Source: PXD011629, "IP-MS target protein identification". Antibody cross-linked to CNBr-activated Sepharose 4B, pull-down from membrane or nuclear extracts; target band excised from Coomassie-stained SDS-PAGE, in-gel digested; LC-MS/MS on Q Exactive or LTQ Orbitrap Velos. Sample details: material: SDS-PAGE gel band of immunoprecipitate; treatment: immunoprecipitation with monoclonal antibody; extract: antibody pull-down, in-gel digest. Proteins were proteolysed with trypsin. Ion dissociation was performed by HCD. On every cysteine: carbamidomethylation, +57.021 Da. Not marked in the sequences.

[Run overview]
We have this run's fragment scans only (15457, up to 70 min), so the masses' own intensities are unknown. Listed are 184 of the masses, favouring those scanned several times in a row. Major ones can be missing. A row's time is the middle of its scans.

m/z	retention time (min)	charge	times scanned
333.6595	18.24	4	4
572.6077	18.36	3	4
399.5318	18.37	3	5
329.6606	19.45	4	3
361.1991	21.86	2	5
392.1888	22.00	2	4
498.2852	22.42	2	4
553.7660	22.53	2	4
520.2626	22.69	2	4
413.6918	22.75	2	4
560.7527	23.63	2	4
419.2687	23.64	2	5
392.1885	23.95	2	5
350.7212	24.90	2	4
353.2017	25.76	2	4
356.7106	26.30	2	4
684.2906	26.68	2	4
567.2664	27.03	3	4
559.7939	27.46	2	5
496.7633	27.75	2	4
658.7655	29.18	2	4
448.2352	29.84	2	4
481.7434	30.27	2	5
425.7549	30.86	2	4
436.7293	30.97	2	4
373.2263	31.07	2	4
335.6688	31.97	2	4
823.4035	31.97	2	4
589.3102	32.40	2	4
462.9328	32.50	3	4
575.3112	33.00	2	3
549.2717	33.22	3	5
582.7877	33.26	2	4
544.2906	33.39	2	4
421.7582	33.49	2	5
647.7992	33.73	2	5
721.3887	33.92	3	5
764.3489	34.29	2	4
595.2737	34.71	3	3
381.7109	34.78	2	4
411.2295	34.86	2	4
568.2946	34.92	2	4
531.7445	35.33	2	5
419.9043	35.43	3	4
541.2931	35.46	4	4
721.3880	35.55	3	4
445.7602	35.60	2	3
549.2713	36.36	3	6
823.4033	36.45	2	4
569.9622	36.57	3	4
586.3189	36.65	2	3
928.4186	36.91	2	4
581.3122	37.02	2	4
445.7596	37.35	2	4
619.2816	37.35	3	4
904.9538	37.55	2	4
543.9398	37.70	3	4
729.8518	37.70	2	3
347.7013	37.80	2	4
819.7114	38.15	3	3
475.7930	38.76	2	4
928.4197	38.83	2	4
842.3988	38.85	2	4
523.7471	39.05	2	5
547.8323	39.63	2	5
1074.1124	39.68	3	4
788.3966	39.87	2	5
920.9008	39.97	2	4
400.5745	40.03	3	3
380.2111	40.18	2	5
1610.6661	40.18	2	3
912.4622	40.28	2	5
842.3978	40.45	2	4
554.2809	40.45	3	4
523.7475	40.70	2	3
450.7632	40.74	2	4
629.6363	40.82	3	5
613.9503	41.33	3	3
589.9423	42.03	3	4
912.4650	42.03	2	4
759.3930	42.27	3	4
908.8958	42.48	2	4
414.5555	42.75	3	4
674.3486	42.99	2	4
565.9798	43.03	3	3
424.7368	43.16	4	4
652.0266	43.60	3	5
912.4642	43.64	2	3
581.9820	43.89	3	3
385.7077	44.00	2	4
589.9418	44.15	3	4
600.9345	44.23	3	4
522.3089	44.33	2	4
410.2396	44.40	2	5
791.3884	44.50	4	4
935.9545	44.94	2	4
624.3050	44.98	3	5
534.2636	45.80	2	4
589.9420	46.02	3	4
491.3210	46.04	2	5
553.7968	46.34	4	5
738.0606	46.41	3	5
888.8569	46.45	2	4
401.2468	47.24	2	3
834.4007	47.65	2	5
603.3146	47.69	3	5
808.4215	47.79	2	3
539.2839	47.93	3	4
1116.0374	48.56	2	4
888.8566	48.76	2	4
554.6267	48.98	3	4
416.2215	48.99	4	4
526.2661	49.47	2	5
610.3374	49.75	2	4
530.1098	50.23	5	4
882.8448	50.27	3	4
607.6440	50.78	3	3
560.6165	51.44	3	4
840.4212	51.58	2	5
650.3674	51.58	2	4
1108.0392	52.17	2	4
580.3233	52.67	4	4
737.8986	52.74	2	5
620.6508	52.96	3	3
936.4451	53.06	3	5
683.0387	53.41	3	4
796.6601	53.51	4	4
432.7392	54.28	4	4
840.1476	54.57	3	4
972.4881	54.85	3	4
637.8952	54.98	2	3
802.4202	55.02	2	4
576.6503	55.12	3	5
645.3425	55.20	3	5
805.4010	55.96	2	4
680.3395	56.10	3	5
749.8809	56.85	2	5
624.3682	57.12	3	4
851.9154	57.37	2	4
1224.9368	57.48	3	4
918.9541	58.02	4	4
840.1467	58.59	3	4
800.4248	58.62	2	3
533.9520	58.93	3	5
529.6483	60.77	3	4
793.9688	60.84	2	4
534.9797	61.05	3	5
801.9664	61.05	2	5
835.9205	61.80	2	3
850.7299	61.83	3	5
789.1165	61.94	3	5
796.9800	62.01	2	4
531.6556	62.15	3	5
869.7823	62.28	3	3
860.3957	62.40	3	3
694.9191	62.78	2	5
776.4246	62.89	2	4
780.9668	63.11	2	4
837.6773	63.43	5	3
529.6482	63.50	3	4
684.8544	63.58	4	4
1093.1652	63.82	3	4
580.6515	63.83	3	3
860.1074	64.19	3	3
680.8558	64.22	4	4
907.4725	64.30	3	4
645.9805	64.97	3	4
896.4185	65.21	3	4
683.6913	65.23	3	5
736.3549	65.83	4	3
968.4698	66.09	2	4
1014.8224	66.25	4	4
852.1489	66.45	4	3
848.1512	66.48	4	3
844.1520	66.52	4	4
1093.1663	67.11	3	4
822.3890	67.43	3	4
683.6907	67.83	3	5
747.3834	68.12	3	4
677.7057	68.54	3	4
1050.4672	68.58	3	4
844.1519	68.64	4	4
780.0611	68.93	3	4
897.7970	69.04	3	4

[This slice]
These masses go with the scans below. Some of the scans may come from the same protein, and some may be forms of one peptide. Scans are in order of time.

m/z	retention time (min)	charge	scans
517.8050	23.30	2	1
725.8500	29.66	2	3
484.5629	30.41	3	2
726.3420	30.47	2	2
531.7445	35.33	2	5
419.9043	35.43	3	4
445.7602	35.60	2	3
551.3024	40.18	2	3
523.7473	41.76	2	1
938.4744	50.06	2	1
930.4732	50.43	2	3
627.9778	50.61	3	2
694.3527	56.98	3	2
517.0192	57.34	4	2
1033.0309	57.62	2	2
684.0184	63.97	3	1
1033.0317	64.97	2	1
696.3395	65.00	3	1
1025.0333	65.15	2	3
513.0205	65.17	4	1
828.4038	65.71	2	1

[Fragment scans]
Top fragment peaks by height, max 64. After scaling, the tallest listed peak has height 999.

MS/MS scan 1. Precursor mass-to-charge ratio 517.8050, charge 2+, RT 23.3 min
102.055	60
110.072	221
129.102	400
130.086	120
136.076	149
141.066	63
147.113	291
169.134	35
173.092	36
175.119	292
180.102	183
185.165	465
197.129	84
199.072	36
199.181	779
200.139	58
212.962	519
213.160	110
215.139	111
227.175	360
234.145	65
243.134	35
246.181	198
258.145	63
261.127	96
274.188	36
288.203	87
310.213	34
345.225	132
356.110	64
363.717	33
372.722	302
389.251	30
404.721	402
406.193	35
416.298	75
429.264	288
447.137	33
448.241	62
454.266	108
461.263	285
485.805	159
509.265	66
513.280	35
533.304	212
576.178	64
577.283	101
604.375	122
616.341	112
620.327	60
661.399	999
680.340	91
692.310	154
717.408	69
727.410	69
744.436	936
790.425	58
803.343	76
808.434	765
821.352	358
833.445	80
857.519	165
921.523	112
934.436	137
Annotated peaks: 147.113 is y1 | 416.298 is y3 | 604.375 is y5 | 661.399 is y6 | 808.434 is y7 | 404.721 is y7^2 | 921.523 is y8 | 461.263 is y8^2 | 227.175 is b2 | 129.102 is y1-18 | 130.086 is y1-17 | 744.436 is y7-64 | 790.425 is y7-18 | 372.722 is y7-64^2 | 857.519 is y8-64 | 429.264 is y8-64^2 | 310.213 is b3-64 | 454.266 is b5-64 | 199.181 is a2 | 485.805 is prec-64^2
Putative peptide: ILM(+15.99)GSTLRK
Match probability: 99%

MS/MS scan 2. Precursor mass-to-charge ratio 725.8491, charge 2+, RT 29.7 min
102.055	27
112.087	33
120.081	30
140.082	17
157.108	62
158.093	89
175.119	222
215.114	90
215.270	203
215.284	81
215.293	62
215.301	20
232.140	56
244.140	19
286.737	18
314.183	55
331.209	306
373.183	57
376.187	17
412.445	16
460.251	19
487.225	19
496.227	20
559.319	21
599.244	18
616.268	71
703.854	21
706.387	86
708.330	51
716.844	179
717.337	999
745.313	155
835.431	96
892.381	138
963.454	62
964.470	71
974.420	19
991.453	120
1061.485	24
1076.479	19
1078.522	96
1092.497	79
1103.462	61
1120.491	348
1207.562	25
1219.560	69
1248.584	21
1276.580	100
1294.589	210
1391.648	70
Annotated peaks: 175.119 is y1 | 232.140 is y2 | 331.209 is y3 | 460.251 is y4 | 559.319 is y5 | 706.387 is y6 | 835.431 is y7 | 964.470 is y8 | 1078.522 is y9 | 1207.562 is y10 | 1294.589 is y11 | 244.140 is b2 | 373.183 is b3 | 487.225 is b4 | 616.268 is b5 | 745.313 is b6 | 892.381 is b7 | 991.453 is b8 | 496.227 is b8^2 | 1120.491 is b9 | 1219.560 is b10 | 1276.580 is b11 | 157.108 is y1-18 | 158.093 is y1-17 | 215.114 is y2-17 | 314.183 is y3-17 | 1061.485 is y9-17 | 599.244 is b5-17 | 974.420 is b8-17 | 1103.462 is b9-17 | 963.454 is a8 | 1092.497 is a9 | 1248.584 is a11 | 716.844 is prec-18^2 | 717.337 is prec-17^2 | 376.187 is int. EFV | 102.055 is Imm-E | 112.087 is Imm-R-17 | 120.081 is Imm-F
Putative peptide: RSENEEFVEVGR
Match probability: 99%

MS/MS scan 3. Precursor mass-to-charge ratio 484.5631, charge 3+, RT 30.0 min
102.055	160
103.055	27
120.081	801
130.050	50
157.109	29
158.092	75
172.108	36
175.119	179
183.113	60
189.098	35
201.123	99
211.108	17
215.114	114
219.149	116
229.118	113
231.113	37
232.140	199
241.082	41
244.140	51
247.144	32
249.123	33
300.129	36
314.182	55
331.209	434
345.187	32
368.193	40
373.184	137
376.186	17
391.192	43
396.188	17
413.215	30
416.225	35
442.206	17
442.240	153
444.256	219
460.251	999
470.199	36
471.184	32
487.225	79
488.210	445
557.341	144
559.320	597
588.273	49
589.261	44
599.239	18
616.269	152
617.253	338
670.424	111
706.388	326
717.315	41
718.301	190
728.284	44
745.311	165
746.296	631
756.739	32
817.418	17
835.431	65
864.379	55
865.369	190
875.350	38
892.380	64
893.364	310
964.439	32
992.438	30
Relative to scan 2, the neutral mass is about 0.98 Da heavier. Shared peaks include that scan's b3, y1, y2, y3, y4, y5, y6 and y7. Moved by the same mass: scan 2's b4 to 488.210, b5 to 617.253, b6 to 746.296, b7 to 893.364, b8 to 992.438.
Annotated peaks: 175.119 is y1 | 232.140 is y2 | 331.209 is y3 | 460.251 is y4 | 559.320 is y5 | 706.388 is y6 | 835.431 is y7 | 244.140 is b2 | 373.184 is b3 | 488.210 is b4 | 617.253 is b5 | 746.296 is b6 | 893.364 is b7 | 992.438 is b8 | 157.109 is y1-18 | 158.092 is y1-17 | 215.114 is y2-17 | 314.182 is y3-17 | 442.240 is y4-18 | 817.418 is y7-18 | 470.199 is b4-18 | 471.184 is b4-17 | 599.239 is b5-18 | 728.284 is b6-18 | 875.350 is b7-18 | 345.187 is a3 | 589.261 is a5 | 718.301 is a6 | 865.369 is a7 | 964.439 is a8 | 201.123 is int. VE-28 | 211.108 is int. VE-18 | 219.149 is int. FV-28 | 229.118 is int. VE | 247.144 is int. FV | 376.186 is int. EFV | 102.055 is Imm-E | 120.081 is Imm-F
Putative peptide: RSEN(+0.98)EEFVEVGR
Match probability: 99%

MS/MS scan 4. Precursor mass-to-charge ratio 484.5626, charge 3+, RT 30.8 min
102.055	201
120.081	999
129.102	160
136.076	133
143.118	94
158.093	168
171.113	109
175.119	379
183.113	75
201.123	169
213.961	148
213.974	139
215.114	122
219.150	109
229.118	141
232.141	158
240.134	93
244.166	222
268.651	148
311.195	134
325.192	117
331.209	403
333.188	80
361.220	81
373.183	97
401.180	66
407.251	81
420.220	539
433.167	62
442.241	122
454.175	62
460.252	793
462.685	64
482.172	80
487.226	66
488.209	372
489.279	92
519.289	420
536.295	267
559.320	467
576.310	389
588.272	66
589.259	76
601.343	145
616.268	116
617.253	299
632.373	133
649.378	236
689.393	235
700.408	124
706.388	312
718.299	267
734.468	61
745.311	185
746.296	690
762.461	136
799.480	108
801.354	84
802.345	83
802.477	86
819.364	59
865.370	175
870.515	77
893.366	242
Same precursor as scan 3. Shared peaks include that scan's b6, b7, y1, y2, y3, y4, y5 and y6.
Annotated peaks: 175.119 is y1 | 232.141 is y2 | 331.209 is y3 | 460.252 is y4 | 559.320 is y5 | 706.388 is y6 | 373.183 is b3 | 488.209 is b4 | 617.253 is b5 | 746.296 is b6 | 893.366 is b7 | 158.093 is y1-17 | 215.114 is y2-17 | 442.241 is y4-18 | 589.259 is a5 | 718.299 is a6 | 865.370 is a7 | 201.123 is int. VE-28 | 229.118 is int. VE | 102.055 is Imm-E | 120.081 is Imm-F
Putative peptide: RSEN(+0.98)EEFVEVGR
Match probability: 98%

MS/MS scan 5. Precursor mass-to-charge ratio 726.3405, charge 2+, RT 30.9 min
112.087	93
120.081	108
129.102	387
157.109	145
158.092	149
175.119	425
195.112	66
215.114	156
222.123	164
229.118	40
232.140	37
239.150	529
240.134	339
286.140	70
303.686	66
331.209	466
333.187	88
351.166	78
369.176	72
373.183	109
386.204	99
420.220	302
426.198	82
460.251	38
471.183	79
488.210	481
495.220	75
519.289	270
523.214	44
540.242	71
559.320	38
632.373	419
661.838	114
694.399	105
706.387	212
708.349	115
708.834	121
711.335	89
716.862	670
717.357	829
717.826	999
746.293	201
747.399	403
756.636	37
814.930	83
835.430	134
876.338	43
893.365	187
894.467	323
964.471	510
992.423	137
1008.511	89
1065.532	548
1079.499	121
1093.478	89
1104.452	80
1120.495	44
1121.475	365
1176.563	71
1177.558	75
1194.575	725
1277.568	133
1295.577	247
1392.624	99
The same neutral mass as scan 4, in a different charge state and at about the same time. Shared peaks include that scan's b6, b7, y1, y2, y3, y4, y5 and y6.
Annotated peaks: 175.119 is y1 | 232.140 is y2 | 331.209 is y3 | 460.251 is y4 | 559.320 is y5 | 706.387 is y6 | 835.430 is y7 | 964.471 is y8 | 1079.499 is y9 | 1295.577 is y11 | 373.183 is b3 | 488.210 is b4 | 746.293 is b6 | 893.365 is b7 | 992.423 is b8 | 1121.475 is b9 | 1277.568 is b11 | 157.109 is y1-18 | 158.092 is y1-17 | 215.114 is y2-17 | 471.183 is b4-17 | 876.338 is b7-17 | 1104.452 is b9-17 | 1093.478 is a9 | 717.826 is prec-17^2 | 229.118 is int. VE | 286.140 is int. EVG | 112.087 is Imm-R-17 | 120.081 is Imm-F
Putative peptide: RSEN(+0.98)EEFVEVGR
Match probability: 99%

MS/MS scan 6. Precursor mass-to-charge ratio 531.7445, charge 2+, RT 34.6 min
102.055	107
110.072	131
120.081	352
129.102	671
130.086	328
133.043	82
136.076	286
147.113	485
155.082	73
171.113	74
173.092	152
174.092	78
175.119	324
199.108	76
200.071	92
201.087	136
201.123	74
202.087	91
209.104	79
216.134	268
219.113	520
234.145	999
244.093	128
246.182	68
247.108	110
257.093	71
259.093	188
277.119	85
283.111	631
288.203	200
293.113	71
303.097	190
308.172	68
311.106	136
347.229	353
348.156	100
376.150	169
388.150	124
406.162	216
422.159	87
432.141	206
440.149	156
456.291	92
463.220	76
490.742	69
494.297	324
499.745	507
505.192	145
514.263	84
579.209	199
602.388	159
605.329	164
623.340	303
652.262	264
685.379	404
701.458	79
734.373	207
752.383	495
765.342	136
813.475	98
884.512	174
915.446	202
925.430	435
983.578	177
Annotated peaks: 147.113 is y1 | 234.145 is y2 | 347.229 is y3 | 494.297 is y4 | 623.340 is y5 | 752.383 is y6 | 915.446 is y7 | 311.106 is b2 | 440.149 is b3 | 129.102 is y1-18 | 130.086 is y1-17 | 216.134 is y2-18 | 605.329 is y5-18 | 734.373 is y6-18 | 247.108 is b2-64 | 376.150 is b3-64 | 505.192 is b4-64 | 652.262 is b5-64 | 765.342 is b6-64 | 283.111 is a2 | 499.745 is prec-64^2 | 201.123 is int. LS | 259.093 is int. EE | 277.119 is int. EF | 293.113 is int. YE | 388.150 is int. EEF-18 | 406.162 is int. EEF | 422.159 is int. YEE | 102.055 is Imm-E | 120.081 is Imm-F | 136.076 is Imm-Y
Putative peptide: M(+15.99)YEEFLSK
Match probability: 99%

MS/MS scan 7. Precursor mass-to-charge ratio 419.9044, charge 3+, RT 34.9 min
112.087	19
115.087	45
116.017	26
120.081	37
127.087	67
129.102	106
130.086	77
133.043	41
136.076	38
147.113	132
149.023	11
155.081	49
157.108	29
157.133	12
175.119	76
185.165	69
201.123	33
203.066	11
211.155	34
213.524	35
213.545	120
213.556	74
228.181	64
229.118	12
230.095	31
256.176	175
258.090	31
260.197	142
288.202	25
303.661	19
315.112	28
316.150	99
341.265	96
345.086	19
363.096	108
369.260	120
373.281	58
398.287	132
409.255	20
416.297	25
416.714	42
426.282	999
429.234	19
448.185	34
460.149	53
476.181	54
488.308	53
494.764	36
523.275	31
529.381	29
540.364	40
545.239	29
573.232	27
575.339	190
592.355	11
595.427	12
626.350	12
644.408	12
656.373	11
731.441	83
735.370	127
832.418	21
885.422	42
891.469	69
Annotated peaks: 147.113 is y1 | 260.197 is y2 | 373.281 is y3 | 488.308 is y4 | 575.339 is y5 | 735.370 is y6 | 832.418 is y7 | 416.714 is y7^2 | 256.176 is b2 | 369.260 is b3 | 426.282 is b4 | 885.422 is b8 | 129.102 is y1-18 | 130.086 is y1-17 | 120.081 is b2-17^2 | 409.255 is b4-17 | 228.181 is a2 | 341.265 is a3 | 398.287 is a4 | 127.087 is int. GP-28 | 155.081 is int. GP | 201.123 is int. DI-28 | 203.066 is int. SD | 229.118 is int. DI | 230.095 is int. PC-28 | 258.090 is int. PC | 315.112 is int. GPC | 316.150 is int. SDI | 345.086 is int. CSD-18 | 363.096 is int. CSD | 429.234 is int. SDIL | 460.149 is int. PCSD | 476.181 is int. CSDI | 573.232 is int. PCSDI | 112.087 is Imm-R-17 | 133.043 is Imm-C(cam)
Putative peptide: RVLGPCSDILK
Match probability: 99%

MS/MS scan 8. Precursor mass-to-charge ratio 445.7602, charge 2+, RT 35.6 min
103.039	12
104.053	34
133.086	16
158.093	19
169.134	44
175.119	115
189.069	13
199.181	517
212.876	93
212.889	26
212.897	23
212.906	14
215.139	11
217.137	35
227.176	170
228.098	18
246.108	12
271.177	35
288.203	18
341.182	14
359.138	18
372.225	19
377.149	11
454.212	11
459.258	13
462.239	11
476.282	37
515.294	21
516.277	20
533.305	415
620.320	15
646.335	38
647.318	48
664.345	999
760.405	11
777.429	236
Against scan 1, this peptide measures about 144.09 Da lighter. Shared peaks include scan 1's b2. Shifted by that mass: scan 1's y7 to 664.345 (y6 here), y8 to 777.429 (y7 here).
Annotated peaks: 175.119 is y1 | 288.203 is y2 | 476.282 is y4 | 533.305 is y5 | 664.345 is y6 | 777.429 is y7 | 227.176 is b2 | 158.093 is y1-17 | 271.177 is y2-17 | 372.225 is y3-17 | 459.258 is y4-17 | 515.294 is y5-18 | 516.277 is y5-17 | 646.335 is y6-18 | 647.318 is y6-17 | 760.405 is y7-17 | 199.181 is a2 | 189.069 is int. MG | 215.139 is int. TL | 228.098 is int. GST-18 | 246.108 is int. GST | 377.149 is int. MGST | 104.053 is Imm-M
Putative peptide: ILMGSTLR
Match probability: 99%

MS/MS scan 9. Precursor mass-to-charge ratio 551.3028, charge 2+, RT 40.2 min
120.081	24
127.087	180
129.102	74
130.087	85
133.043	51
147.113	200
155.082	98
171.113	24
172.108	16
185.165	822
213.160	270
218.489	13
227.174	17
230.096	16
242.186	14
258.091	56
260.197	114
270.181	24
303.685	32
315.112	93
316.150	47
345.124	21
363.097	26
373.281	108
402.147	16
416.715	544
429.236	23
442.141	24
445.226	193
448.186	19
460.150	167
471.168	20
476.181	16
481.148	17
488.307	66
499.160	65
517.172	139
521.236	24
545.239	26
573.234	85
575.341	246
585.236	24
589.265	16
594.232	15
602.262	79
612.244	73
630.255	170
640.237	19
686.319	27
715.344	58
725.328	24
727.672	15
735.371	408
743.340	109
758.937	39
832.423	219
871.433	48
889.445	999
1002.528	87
Compared with scan 7, the neutral mass is about 156.10 Da lighter. The peaks in common include that scan's y1, y2, y3, y4, y5, y6, y7 and y7^2. Shifted by that mass: that scan's b3 to 213.160 (b2 here), b4 to 270.181 (b3 here).
Annotated peaks: 147.113 is y1 | 260.197 is y2 | 373.281 is y3 | 488.307 is y4 | 575.341 is y5 | 735.371 is y6 | 832.423 is y7 | 416.715 is y7^2 | 889.445 is y8 | 445.226 is y8^2 | 1002.528 is y9 | 213.160 is b2 | 270.181 is b3 | 129.102 is y1-18 | 130.087 is y1-17 | 871.433 is y8-18 | 185.165 is a2 | 242.186 is a3 | 127.087 is int. GP-28 | 155.082 is int. GP | 171.113 is int. LG | 227.174 is int. IL | 230.096 is int. PC-28 | 258.091 is int. PC | 315.112 is int. GPC | 316.150 is int. SDI | 345.124 is int. PCS | 363.097 is int. CSD | 402.147 is int. GPCS | 429.236 is int. SDIL | 460.150 is int. PCSD | 476.181 is int. CSDI | 573.234 is int. PCSDI | 686.319 is int. PCSDIL | 133.043 is Imm-C(cam)
Putative peptide: VLGPCSDILK
Match probability: 99%

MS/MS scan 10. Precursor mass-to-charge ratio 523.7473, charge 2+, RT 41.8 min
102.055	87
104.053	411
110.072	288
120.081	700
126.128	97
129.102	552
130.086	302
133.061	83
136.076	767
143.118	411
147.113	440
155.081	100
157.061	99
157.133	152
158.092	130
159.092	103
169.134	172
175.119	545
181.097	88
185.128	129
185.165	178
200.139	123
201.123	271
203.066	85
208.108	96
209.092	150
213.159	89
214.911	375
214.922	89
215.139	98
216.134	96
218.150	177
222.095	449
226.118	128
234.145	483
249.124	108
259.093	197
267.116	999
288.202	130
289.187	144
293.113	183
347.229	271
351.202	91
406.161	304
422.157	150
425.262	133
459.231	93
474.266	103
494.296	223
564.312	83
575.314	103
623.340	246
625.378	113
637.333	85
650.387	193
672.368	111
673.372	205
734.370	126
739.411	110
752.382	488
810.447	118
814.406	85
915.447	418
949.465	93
Against scan 6, this peptide measures about 15.99 Da lighter. Recurring here: that scan's y1, y2, y3, y4, y5, y6 and y7.
Annotated peaks: 147.113 is y1 | 234.145 is y2 | 347.229 is y3 | 494.296 is y4 | 623.340 is y5 | 752.382 is y6 | 915.447 is y7 | 129.102 is y1-18 | 130.086 is y1-17 | 216.134 is y2-18 | 734.370 is y6-18 | 267.116 is a2 | 201.123 is int. LS | 259.093 is int. EE | 293.113 is int. YE | 406.161 is int. EEF | 422.157 is int. YEE | 102.055 is Imm-E | 104.053 is Imm-M | 120.081 is Imm-F | 136.076 is Imm-Y
Putative peptide: MYEEFLSK
Match probability: 99%

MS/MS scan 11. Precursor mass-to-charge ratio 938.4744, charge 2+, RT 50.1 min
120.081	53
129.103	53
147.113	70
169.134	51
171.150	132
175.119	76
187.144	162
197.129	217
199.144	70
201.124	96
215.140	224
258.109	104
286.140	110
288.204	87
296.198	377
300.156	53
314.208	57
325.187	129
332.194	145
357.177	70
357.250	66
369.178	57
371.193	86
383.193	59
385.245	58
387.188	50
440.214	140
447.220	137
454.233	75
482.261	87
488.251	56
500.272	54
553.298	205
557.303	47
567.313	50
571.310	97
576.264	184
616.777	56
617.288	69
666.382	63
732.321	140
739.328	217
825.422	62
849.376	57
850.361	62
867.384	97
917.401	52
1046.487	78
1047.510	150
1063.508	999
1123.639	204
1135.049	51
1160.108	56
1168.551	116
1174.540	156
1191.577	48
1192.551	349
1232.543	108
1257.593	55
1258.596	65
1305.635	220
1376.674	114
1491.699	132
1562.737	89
Annotated peaks: none made
Putative peptide: no reliable match

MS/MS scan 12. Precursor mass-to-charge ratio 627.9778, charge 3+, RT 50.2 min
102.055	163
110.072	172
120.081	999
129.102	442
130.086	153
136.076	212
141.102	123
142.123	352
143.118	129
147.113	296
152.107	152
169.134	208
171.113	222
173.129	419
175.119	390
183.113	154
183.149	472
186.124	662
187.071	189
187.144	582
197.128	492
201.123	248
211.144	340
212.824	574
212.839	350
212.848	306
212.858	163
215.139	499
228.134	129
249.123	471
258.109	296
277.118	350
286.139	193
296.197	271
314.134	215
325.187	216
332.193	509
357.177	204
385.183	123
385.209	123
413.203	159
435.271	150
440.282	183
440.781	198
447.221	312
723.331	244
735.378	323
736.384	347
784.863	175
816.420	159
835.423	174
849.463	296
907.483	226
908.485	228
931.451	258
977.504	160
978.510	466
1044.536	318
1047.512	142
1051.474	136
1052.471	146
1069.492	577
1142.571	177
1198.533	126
Annotated peaks: 147.113 is y1 | 332.193 is y3 | 447.221 is y4 | 723.331 is y6 | 1047.512 is y9 | 1198.533 is y10 | 784.863 is y14^2 | 215.139 is b2 | 835.423 is b8 | 129.102 is y1-18 | 130.086 is y1-17 | 197.128 is b2-18 | 296.197 is b3-18 | 1142.571 is b11-17 | 187.144 is a2 | 258.109 is int. ADA | 286.139 is int. VAD | 325.187 is int. PVQ | 357.177 is int. VADA | 102.055 is Imm-E | 120.081 is Imm-F
Putative peptide: LTVADALEPVQFEDGQK with a sodium ion in place of a proton (+21.982 Da) (unlocalised)
Match probability: 90%

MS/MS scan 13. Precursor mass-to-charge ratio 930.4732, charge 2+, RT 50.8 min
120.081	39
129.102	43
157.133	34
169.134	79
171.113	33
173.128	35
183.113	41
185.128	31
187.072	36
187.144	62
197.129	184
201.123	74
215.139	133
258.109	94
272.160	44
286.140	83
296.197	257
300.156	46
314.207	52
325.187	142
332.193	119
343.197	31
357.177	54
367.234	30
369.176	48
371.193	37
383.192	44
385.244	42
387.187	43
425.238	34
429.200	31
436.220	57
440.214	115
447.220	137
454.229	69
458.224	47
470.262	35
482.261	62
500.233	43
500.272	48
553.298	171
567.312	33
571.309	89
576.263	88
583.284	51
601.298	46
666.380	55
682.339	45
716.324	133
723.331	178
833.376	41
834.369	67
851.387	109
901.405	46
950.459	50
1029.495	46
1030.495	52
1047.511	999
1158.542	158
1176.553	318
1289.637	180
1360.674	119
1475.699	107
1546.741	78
Relative to scan 12, the neutral mass is about 21.98 Da lighter. Shared peaks include that scan's b2, y3, y4, y6 and y9. Shifted by that mass: scan 12's y10 to 1176.553.
Annotated peaks: 332.193 is y3 | 447.220 is y4 | 576.263 is y5 | 723.331 is y6 | 851.387 is y7 | 950.459 is y8 | 1047.511 is y9 | 1176.553 is y10 | 1289.637 is y11 | 1360.674 is y12 | 1475.699 is y13 | 1546.741 is y14 | 215.139 is b2 | 314.207 is b3 | 385.244 is b4 | 500.272 is b5 | 571.309 is b6 | 129.102 is y1-18 | 833.376 is y7-18 | 834.369 is y7-17 | 1029.495 is y9-18 | 1158.542 is y10-18 | 197.129 is b2-18 | 296.197 is b3-18 | 367.234 is b4-18 | 482.261 is b5-18 | 553.298 is b6-18 | 666.380 is b7-18 | 187.144 is a2 | 157.133 is int. AL-28 | 171.113 is int. VA | 173.128 is int. TV-28 | 183.113 is int. TV-18 | 185.128 is int. AL | 187.072 is int. AD | 201.123 is int. TV | 258.109 is int. ADA | 272.160 is int. TVA | 286.140 is int. VAD | 300.156 is int. DAL | 325.187 is int. PVQ | 357.177 is int. VADA | 371.193 is int. ADAL | 387.187 is int. TVAD | 429.200 is int. DALE | 454.229 is int. EPVQ | 601.298 is int. PVQFE | 716.324 is int. PVQFED | 120.081 is Imm-F | 1030.495 is y9-18 M+1
Putative peptide: LTVADALEPVQFEDGQK
Match probability: 99%

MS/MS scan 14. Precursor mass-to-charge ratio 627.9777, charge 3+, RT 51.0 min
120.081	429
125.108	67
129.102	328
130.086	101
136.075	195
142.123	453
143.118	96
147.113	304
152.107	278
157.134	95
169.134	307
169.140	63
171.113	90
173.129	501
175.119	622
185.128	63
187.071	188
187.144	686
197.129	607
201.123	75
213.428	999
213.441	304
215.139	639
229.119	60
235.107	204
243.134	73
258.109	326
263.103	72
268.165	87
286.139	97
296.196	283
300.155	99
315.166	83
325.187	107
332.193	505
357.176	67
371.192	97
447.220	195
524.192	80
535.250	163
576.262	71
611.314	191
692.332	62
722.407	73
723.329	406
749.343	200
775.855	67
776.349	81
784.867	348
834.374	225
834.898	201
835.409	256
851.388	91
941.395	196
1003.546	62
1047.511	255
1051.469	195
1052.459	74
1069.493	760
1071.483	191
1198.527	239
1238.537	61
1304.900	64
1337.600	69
Same precursor as scan 12. The peaks in common include that scan's b8, y1, y3, y4, y6, y9, y10 and y14^2.
Annotated peaks: 147.113 is y1 | 332.193 is y3 | 447.220 is y4 | 576.262 is y5 | 723.329 is y6 | 851.388 is y7 | 1047.511 is y9 | 1198.527 is y10 | 749.343 is y13^2 | 784.867 is y14^2 | 215.139 is b2 | 835.409 is b8 | 129.102 is y1-18 | 130.086 is y1-17 | 315.166 is y3-17 | 775.855 is y14-18^2 | 776.349 is y14-17^2 | 197.129 is b2-18 | 296.196 is b3-18 | 187.144 is a2 | 143.118 is int. VA-28 | 157.134 is int. AL-28 | 171.113 is int. VA | 173.129 is int. TV-28 | 185.128 is int. AL | 187.071 is int. AD | 201.123 is int. TV | 258.109 is int. ADA | 286.139 is int. VAD | 300.155 is int. DAL | 325.187 is int. PVQ | 357.176 is int. VADA | 371.192 is int. ADAL | 120.081 is Imm-F
Putative peptide: LTVADALEPVQFEDGQK and a sodium ion in place of a proton (+21.982 Da), position not fixed by the fragments
Match probability: 90%

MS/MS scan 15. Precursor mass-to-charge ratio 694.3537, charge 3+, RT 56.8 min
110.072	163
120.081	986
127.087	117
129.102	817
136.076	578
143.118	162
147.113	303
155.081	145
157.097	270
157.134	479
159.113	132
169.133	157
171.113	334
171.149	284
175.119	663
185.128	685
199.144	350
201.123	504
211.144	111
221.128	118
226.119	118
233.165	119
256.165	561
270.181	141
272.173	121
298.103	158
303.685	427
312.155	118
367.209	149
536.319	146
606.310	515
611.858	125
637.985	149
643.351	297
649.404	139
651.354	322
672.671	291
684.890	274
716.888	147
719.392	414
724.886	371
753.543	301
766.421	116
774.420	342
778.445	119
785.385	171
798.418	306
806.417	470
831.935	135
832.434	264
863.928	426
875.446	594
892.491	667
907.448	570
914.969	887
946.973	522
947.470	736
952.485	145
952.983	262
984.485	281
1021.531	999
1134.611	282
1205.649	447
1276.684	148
Annotated peaks: 175.119 is y1 | 272.173 is y2 | 651.354 is y11^2 | 724.886 is y12^2 | 806.417 is y13^2 | 863.928 is y14^2 | 907.448 is y15^2 | 984.485 is y17^2 | 171.113 is b2 | 946.973 is y16-18^2 | 947.470 is y16-17^2 | 143.118 is a2 | 120.081 is Imm-F | 136.076 is Imm-Y
Putative peptide: LGPSDYFGEIALLM(+31.99)NRPR
Match probability: 80%

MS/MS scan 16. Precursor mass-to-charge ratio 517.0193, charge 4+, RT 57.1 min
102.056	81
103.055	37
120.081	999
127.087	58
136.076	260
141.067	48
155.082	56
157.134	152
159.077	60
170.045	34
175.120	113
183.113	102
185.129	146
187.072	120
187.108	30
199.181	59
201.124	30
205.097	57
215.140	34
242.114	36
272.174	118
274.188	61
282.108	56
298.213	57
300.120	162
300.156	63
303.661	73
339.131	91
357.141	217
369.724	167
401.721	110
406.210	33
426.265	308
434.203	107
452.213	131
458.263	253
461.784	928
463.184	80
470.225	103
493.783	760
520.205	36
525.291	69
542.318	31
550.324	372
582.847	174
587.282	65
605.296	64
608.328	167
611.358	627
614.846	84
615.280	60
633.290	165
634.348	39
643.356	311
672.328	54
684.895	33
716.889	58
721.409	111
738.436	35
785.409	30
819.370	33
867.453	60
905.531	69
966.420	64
Annotated peaks: 175.120 is y1 | 272.174 is y2 | 542.318 is y4 | 401.721 is y6^2 | 458.263 is y7^2 | 493.783 is y8^2 | 550.324 is y9^2 | 614.846 is y10^2 | 643.356 is y11^2 | 716.889 is y12^2 | 470.225 is b5 | 633.290 is b6 | 966.420 is b9 | 525.291 is y4-17 | 672.328 is y5-17 | 738.436 is y6-64 | 785.409 is y6-17 | 369.724 is y6-64^2 | 426.265 is y7-64^2 | 461.784 is y8-64^2 | 582.847 is y10-64^2 | 611.358 is y11-64^2 | 634.348 is y11-18^2 | 684.895 is y12-64^2 | 452.213 is b5-18 | 615.280 is b6-18 | 819.370 is b8-18 | 605.296 is a6 | 127.087 is int. GP-28 | 155.082 is int. GP | 157.134 is int. IA-28 | 159.077 is int. GE-28 | 185.129 is int. IA | 187.072 is int. GE | 205.097 is int. FG | 242.114 is int. GPS | 282.108 is int. PSD-18 | 298.213 is int. IAL | 300.120 is int. PSD | 300.156 is int. GEI | 357.141 is int. GPSD | 463.184 is int. PSDY | 102.056 is Imm-E | 120.081 is Imm-F | 136.076 is Imm-Y
Putative peptide: LGPSDYFGEIALLM(+15.99)NRPR
Match probability: 99%

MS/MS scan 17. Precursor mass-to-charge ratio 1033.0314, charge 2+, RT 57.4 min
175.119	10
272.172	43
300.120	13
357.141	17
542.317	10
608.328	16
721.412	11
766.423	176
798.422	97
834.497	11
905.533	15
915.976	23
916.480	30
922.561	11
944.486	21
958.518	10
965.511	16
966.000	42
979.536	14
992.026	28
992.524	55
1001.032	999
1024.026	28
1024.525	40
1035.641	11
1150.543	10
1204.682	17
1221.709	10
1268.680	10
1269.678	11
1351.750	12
Same neutral mass as scan 16, in a different charge state and at about the same time. The peaks in common include that scan's y1, y2 and y4.
Annotated peaks: 175.119 is y1 | 272.172 is y2 | 542.317 is y4 | 798.422 is y13^2 | 1150.543 is b11 | 922.561 is y8-64 | 1035.641 is y9-64 | 1221.709 is y11-64 | 1268.680 is y11-17 | 766.423 is y13-64^2 | 1001.032 is prec-64^2 | 1024.026 is prec-18^2 | 1024.525 is prec-17^2 | 1269.678 is y11-17 M+1
Putative peptide: LGPSDYFGEIALLM(+15.99)NRPR
Match probability: 90%

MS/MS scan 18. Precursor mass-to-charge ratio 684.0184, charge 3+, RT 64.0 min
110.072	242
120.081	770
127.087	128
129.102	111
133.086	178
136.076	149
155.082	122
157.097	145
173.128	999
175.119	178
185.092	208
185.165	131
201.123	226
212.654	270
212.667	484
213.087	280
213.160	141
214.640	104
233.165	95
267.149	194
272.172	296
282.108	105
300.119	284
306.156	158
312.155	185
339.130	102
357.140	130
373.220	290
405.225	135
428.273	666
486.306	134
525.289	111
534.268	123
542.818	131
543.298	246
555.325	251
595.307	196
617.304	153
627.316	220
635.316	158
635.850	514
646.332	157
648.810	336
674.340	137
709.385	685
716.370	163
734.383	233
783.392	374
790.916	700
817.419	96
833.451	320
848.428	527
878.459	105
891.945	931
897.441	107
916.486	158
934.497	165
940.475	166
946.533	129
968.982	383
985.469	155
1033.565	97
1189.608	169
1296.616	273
Relative to scan 16, the neutral mass is about 15.01 Da lighter. Recurring here: scan 16's y1 and y2. Moved by the same mass, divided by the ion's charge: scan 16's y9^2 to 542.818, y11^2 to 635.850, y12^2 to 709.385.
Annotated peaks: 175.119 is y1 | 272.172 is y2 | 428.273 is y3 | 214.640 is y3^2 | 543.298 is y4 | 674.340 is y5 | 542.818 is y9^2 | 635.850 is y11^2 | 709.385 is y12^2 | 790.916 is y13^2 | 848.428 is y14^2 | 891.945 is y15^2 | 940.475 is y16^2 | 627.316 is y16^3 | 968.982 is y17^2 | 525.289 is y4-18 | 127.087 is int. GP-28 | 155.082 is int. GP | 157.097 is int. PS-28 | 185.092 is int. PS | 282.108 is int. PSD-18 | 300.119 is int. PSD | 357.140 is int. GPSD | 120.081 is Imm-F | 136.076 is Imm-Y
Putative peptide: LGPSDYFGEIALLMN(+0.98)RPR
Match probability: 99%

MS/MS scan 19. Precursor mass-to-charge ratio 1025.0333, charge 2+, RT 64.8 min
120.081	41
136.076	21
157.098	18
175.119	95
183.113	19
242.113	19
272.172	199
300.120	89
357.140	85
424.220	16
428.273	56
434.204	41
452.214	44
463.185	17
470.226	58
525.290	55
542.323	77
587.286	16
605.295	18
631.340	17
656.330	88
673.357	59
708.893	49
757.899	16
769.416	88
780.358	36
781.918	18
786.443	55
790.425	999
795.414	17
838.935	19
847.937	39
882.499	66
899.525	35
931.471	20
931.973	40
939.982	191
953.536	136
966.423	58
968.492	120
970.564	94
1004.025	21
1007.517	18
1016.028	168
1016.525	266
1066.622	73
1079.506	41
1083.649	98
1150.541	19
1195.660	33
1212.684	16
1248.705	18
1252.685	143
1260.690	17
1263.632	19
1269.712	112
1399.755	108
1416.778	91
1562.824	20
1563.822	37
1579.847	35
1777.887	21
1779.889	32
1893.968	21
Compared with scan 18, this peptide measures about 0.98 Da lighter. Shared peaks include scan 18's y1, y2 and y3. Shifted by that mass, divided by the ion's charge: that scan's y5 to 673.357, y12^2 to 708.893, y13^2 to 790.425, y14^2 to 847.937, y16^2 to 939.982.
Annotated peaks: 175.119 is y1 | 272.172 is y2 | 428.273 is y3 | 673.357 is y5 | 786.443 is y6 | 899.525 is y7 | 970.564 is y8 | 1083.649 is y9 | 1212.684 is y10 | 1269.712 is y11 | 1416.778 is y12 | 708.893 is y12^2 | 1579.847 is y13 | 790.425 is y13^2 | 847.937 is y14^2 | 939.982 is y16^2 | 968.492 is y17^2 | 470.226 is b5 | 780.358 is b7 | 966.423 is b9 | 1079.506 is b10 | 1150.541 is b11 | 1263.632 is b12 | 1777.887 is b16 | 525.290 is y4-17 | 656.330 is y5-17 | 769.416 is y6-17 | 882.499 is y7-17 | 953.536 is y8-17 | 1066.622 is y9-17 | 1195.660 is y10-17 | 1252.685 is y11-17 | 1399.755 is y12-17 | 1562.824 is y13-17 | 781.918 is y13-17^2 | 838.935 is y14-18^2 | 931.471 is y16-17^2 | 452.214 is b5-18 | 1016.028 is prec-18^2 | 1016.525 is prec-17^2 | 242.113 is int. GPS | 300.120 is int. PSD | 357.140 is int. GPSD | 463.185 is int. PSDY | 120.081 is Imm-F | 136.076 is Imm-Y | 931.973 is y16-17^2 M+1
Putative peptide: LGPSDYFGEIALLMNRPR
Match probability: 99%

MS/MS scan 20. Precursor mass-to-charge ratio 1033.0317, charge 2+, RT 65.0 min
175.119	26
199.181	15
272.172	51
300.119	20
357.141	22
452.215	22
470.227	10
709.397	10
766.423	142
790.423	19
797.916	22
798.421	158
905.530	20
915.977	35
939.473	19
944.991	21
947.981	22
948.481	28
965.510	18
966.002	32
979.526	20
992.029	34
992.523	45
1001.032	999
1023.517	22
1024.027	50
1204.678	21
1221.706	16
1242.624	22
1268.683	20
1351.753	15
Same precursor as scan 17, but 8 min later. Recurring here: scan 17's y1, y2 and y13^2.
Annotated peaks: 175.119 is y1 | 272.172 is y2 | 798.421 is y13^2 | 947.981 is y16^2 | 470.227 is b5 | 1221.706 is y11-64 | 1268.683 is y11-17 | 766.423 is y13-64^2 | 915.977 is y16-64^2 | 939.473 is y16-17^2 | 452.215 is b5-18 | 1001.032 is prec-64^2 | 1024.027 is prec-18^2 | 948.481 is y16^2 M+1
Putative peptide: LGPSDYFGEIALLM(+15.99)NRPR
Match probability: 60%

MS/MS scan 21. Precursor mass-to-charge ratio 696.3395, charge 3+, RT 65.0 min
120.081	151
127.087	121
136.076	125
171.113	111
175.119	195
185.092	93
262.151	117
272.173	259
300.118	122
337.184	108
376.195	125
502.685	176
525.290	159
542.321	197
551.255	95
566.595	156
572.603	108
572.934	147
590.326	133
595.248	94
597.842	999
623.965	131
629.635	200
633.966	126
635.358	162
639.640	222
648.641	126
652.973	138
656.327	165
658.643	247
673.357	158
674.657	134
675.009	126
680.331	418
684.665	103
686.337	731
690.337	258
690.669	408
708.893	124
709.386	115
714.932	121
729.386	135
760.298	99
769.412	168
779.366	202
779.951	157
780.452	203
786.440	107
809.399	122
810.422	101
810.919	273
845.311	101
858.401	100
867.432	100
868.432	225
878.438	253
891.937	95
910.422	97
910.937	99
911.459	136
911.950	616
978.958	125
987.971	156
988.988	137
Compared with scan 19, the neutral mass is about 37.94 Da heavier. Shared peaks include scan 19's y1, y2, y5, y6 and y12^2.
Annotated peaks: 175.119 is y1 | 272.173 is y2 | 542.321 is y4 | 673.357 is y5 | 337.184 is y5^2 | 786.440 is y6 | 635.358 is y11^2 | 708.893 is y12^2 | 910.422 is y15^2 | 639.640 is y16^3 | 658.643 is y17^3 | 171.113 is b2 | 525.290 is y4-17 | 656.327 is y5-17 | 769.412 is y6-17 | 597.842 is y10-18^2 | 858.401 is y14-17^2 | 978.958 is y17-17^2 | 690.337 is prec-18^3 | 690.669 is prec-17^3 | 120.081 is Imm-F | 136.076 is Imm-Y
Putative peptide: LGPSDYFGEIALLMNRPR with a calcium ion in place of two protons (+37.947 Da) (unlocalised)
Match probability: 90%

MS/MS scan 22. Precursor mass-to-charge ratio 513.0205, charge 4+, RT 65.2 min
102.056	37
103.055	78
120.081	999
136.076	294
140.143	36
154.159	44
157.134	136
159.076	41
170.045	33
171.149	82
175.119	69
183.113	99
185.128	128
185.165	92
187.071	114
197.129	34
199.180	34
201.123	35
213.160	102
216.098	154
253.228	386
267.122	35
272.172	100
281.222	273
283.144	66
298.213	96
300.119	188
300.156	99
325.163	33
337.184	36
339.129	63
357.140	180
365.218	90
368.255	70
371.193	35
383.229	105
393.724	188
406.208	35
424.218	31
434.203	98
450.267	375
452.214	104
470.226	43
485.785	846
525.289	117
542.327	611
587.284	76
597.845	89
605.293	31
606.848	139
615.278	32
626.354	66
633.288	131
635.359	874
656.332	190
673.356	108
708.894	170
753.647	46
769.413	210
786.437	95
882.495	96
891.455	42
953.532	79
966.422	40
Same neutral mass as scan 19, in a different charge state and at about the same time. The peaks in common include that scan's b5, b9, y1, y2, y5, y6 and y12^2.
Annotated peaks: 175.119 is y1 | 272.172 is y2 | 673.356 is y5 | 337.184 is y5^2 | 786.437 is y6 | 393.724 is y6^2 | 450.267 is y7^2 | 485.785 is y8^2 | 542.327 is y9^2 | 606.848 is y10^2 | 635.359 is y11^2 | 708.894 is y12^2 | 891.455 is y15^2 | 470.226 is b5 | 633.288 is b6 | 966.422 is b9 | 525.289 is y4-17 | 656.332 is y5-17 | 769.413 is y6-17 | 882.495 is y7-17 | 953.532 is y8-17 | 597.845 is y10-18^2 | 626.354 is y11-18^2 | 452.214 is b5-18 | 615.278 is b6-18 | 605.293 is a6 | 157.134 is int. IA-28 | 159.076 is int. GE-28 | 185.128 is int. IA | 187.071 is int. GE | 298.213 is int. IAL | 300.119 is int. PSD | 300.156 is int. GEI | 357.140 is int. GPSD | 371.193 is int. GEIA | 102.056 is Imm-E | 120.081 is Imm-F | 136.076 is Imm-Y
Putative peptide: LGPSDYFGEIALLMNRPR
Match probability: 99%

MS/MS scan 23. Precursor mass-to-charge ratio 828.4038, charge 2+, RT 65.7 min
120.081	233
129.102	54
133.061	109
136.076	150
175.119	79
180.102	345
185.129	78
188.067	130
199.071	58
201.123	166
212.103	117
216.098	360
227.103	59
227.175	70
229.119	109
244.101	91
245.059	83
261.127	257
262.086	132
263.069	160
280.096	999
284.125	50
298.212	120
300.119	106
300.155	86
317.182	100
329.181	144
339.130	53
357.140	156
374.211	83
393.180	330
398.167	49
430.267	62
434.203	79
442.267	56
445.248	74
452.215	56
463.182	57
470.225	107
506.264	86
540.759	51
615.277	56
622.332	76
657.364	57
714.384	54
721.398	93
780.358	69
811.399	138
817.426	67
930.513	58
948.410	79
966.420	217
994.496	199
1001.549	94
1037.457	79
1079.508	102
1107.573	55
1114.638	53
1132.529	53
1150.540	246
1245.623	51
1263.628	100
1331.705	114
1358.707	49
Relative to scan 16, the neutral mass is about 409.26 Da lighter. The peaks in common include that scan's b5 and b9. Shifted by that mass: that scan's y4 to 133.061 (y1 here).
Annotated peaks: 133.061 is y1 | 280.096 is y2 | 393.180 is y3 | 506.264 is y4 | 470.225 is b5 | 780.358 is b7 | 966.420 is b9 | 1079.508 is b10 | 1150.540 is b11 | 1263.628 is b12 | 216.098 is y2-64 | 262.086 is y2-18 | 263.069 is y2-17 | 329.181 is y3-64 | 442.267 is y4-64 | 452.215 is b5-18 | 615.277 is b6-18 | 948.410 is b9-18 | 1132.529 is b11-18 | 1245.623 is b12-18 | 1358.707 is b13-18 | 185.129 is int. IA | 227.175 is int. LL | 261.127 is int. LM(+15.99) | 298.212 is int. IAL | 300.119 is int. PSD | 300.155 is int. GEI | 357.140 is int. GPSD | 374.211 is int. LLM(+15.99) | 445.248 is int. ALLM(+15.99) | 463.182 is int. PSDY | 120.081 is Imm-F | 136.076 is Imm-Y
Putative peptide: LGPSDYFGEIALLM(+15.99)N
Match probability: 99%

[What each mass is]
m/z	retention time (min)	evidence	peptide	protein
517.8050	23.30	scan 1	ILM(+15.99)GSTLRK	PRKAR1A (or a close relative)
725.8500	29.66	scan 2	RSENEEFVEVGR	PRKAR1A (or a close relative)
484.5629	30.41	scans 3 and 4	RSEN(+0.98)EEFVEVGR	PRKAR1A (or a close relative)
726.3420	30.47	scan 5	RSEN(+0.98)EEFVEVGR	PRKAR1A (or a close relative)
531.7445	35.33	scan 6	M(+15.99)YEEFLSK	PRKAR1A (or a close relative)
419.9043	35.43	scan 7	RVLGPCSDILK	PRKAR1A (or a close relative)
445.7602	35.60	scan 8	ILMGSTLR	PRKAR1A (or a close relative)
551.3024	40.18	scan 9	VLGPCSDILK	PRKAR1A (or a close relative)
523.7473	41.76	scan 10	MYEEFLSK	PRKAR1A (or a close relative)
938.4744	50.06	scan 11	unassigned	-
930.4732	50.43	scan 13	LTVADALEPVQFEDGQK	PRKAR1A
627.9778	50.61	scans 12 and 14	LTVADALEPVQFEDGQK with a sodium ion in place of a proton (+21.982 Da) (unlocalised)	PRKAR1A
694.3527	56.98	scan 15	LGPSDYFGEIALLM(+31.99)NRPR (uncertain)	PRKAR1A, if the peptide is right
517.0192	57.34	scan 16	LGPSDYFGEIALLM(+15.99)NRPR	PRKAR1A
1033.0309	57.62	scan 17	LGPSDYFGEIALLM(+15.99)NRPR	PRKAR1A
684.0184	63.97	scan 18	LGPSDYFGEIALLMN(+0.98)RPR	PRKAR1A
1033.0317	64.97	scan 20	LGPSDYFGEIALLM(+15.99)NRPR (uncertain)	PRKAR1A, if the peptide is right
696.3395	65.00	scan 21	LGPSDYFGEIALLMNRPR with a calcium ion in place of two protons (+37.947 Da); the site is not settled	PRKAR1A
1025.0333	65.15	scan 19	LGPSDYFGEIALLMNRPR	PRKAR1A
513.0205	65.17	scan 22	LGPSDYFGEIALLMNRPR	PRKAR1A
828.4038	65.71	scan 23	LGPSDYFGEIALLM(+15.99)N	PRKAR1A

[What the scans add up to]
- Scans 1, 2, 3, 4, 5, 6, 7, 8, 9, 10, 12, 13, 14, 16, 17, 18, 19, 21, 22 and 23: 9 peptides of cAMP-dependent protein kinase type I-alpha regulatory subunit (PRKAR1A, P10644, Homo sapiens). These scans cover residues 234-242, 245-252, 265-281, 306-335 and 357-367 of its 381 residues. 6 of the peptides could also come from a close relative. Scans 15 and 20 may belong here too.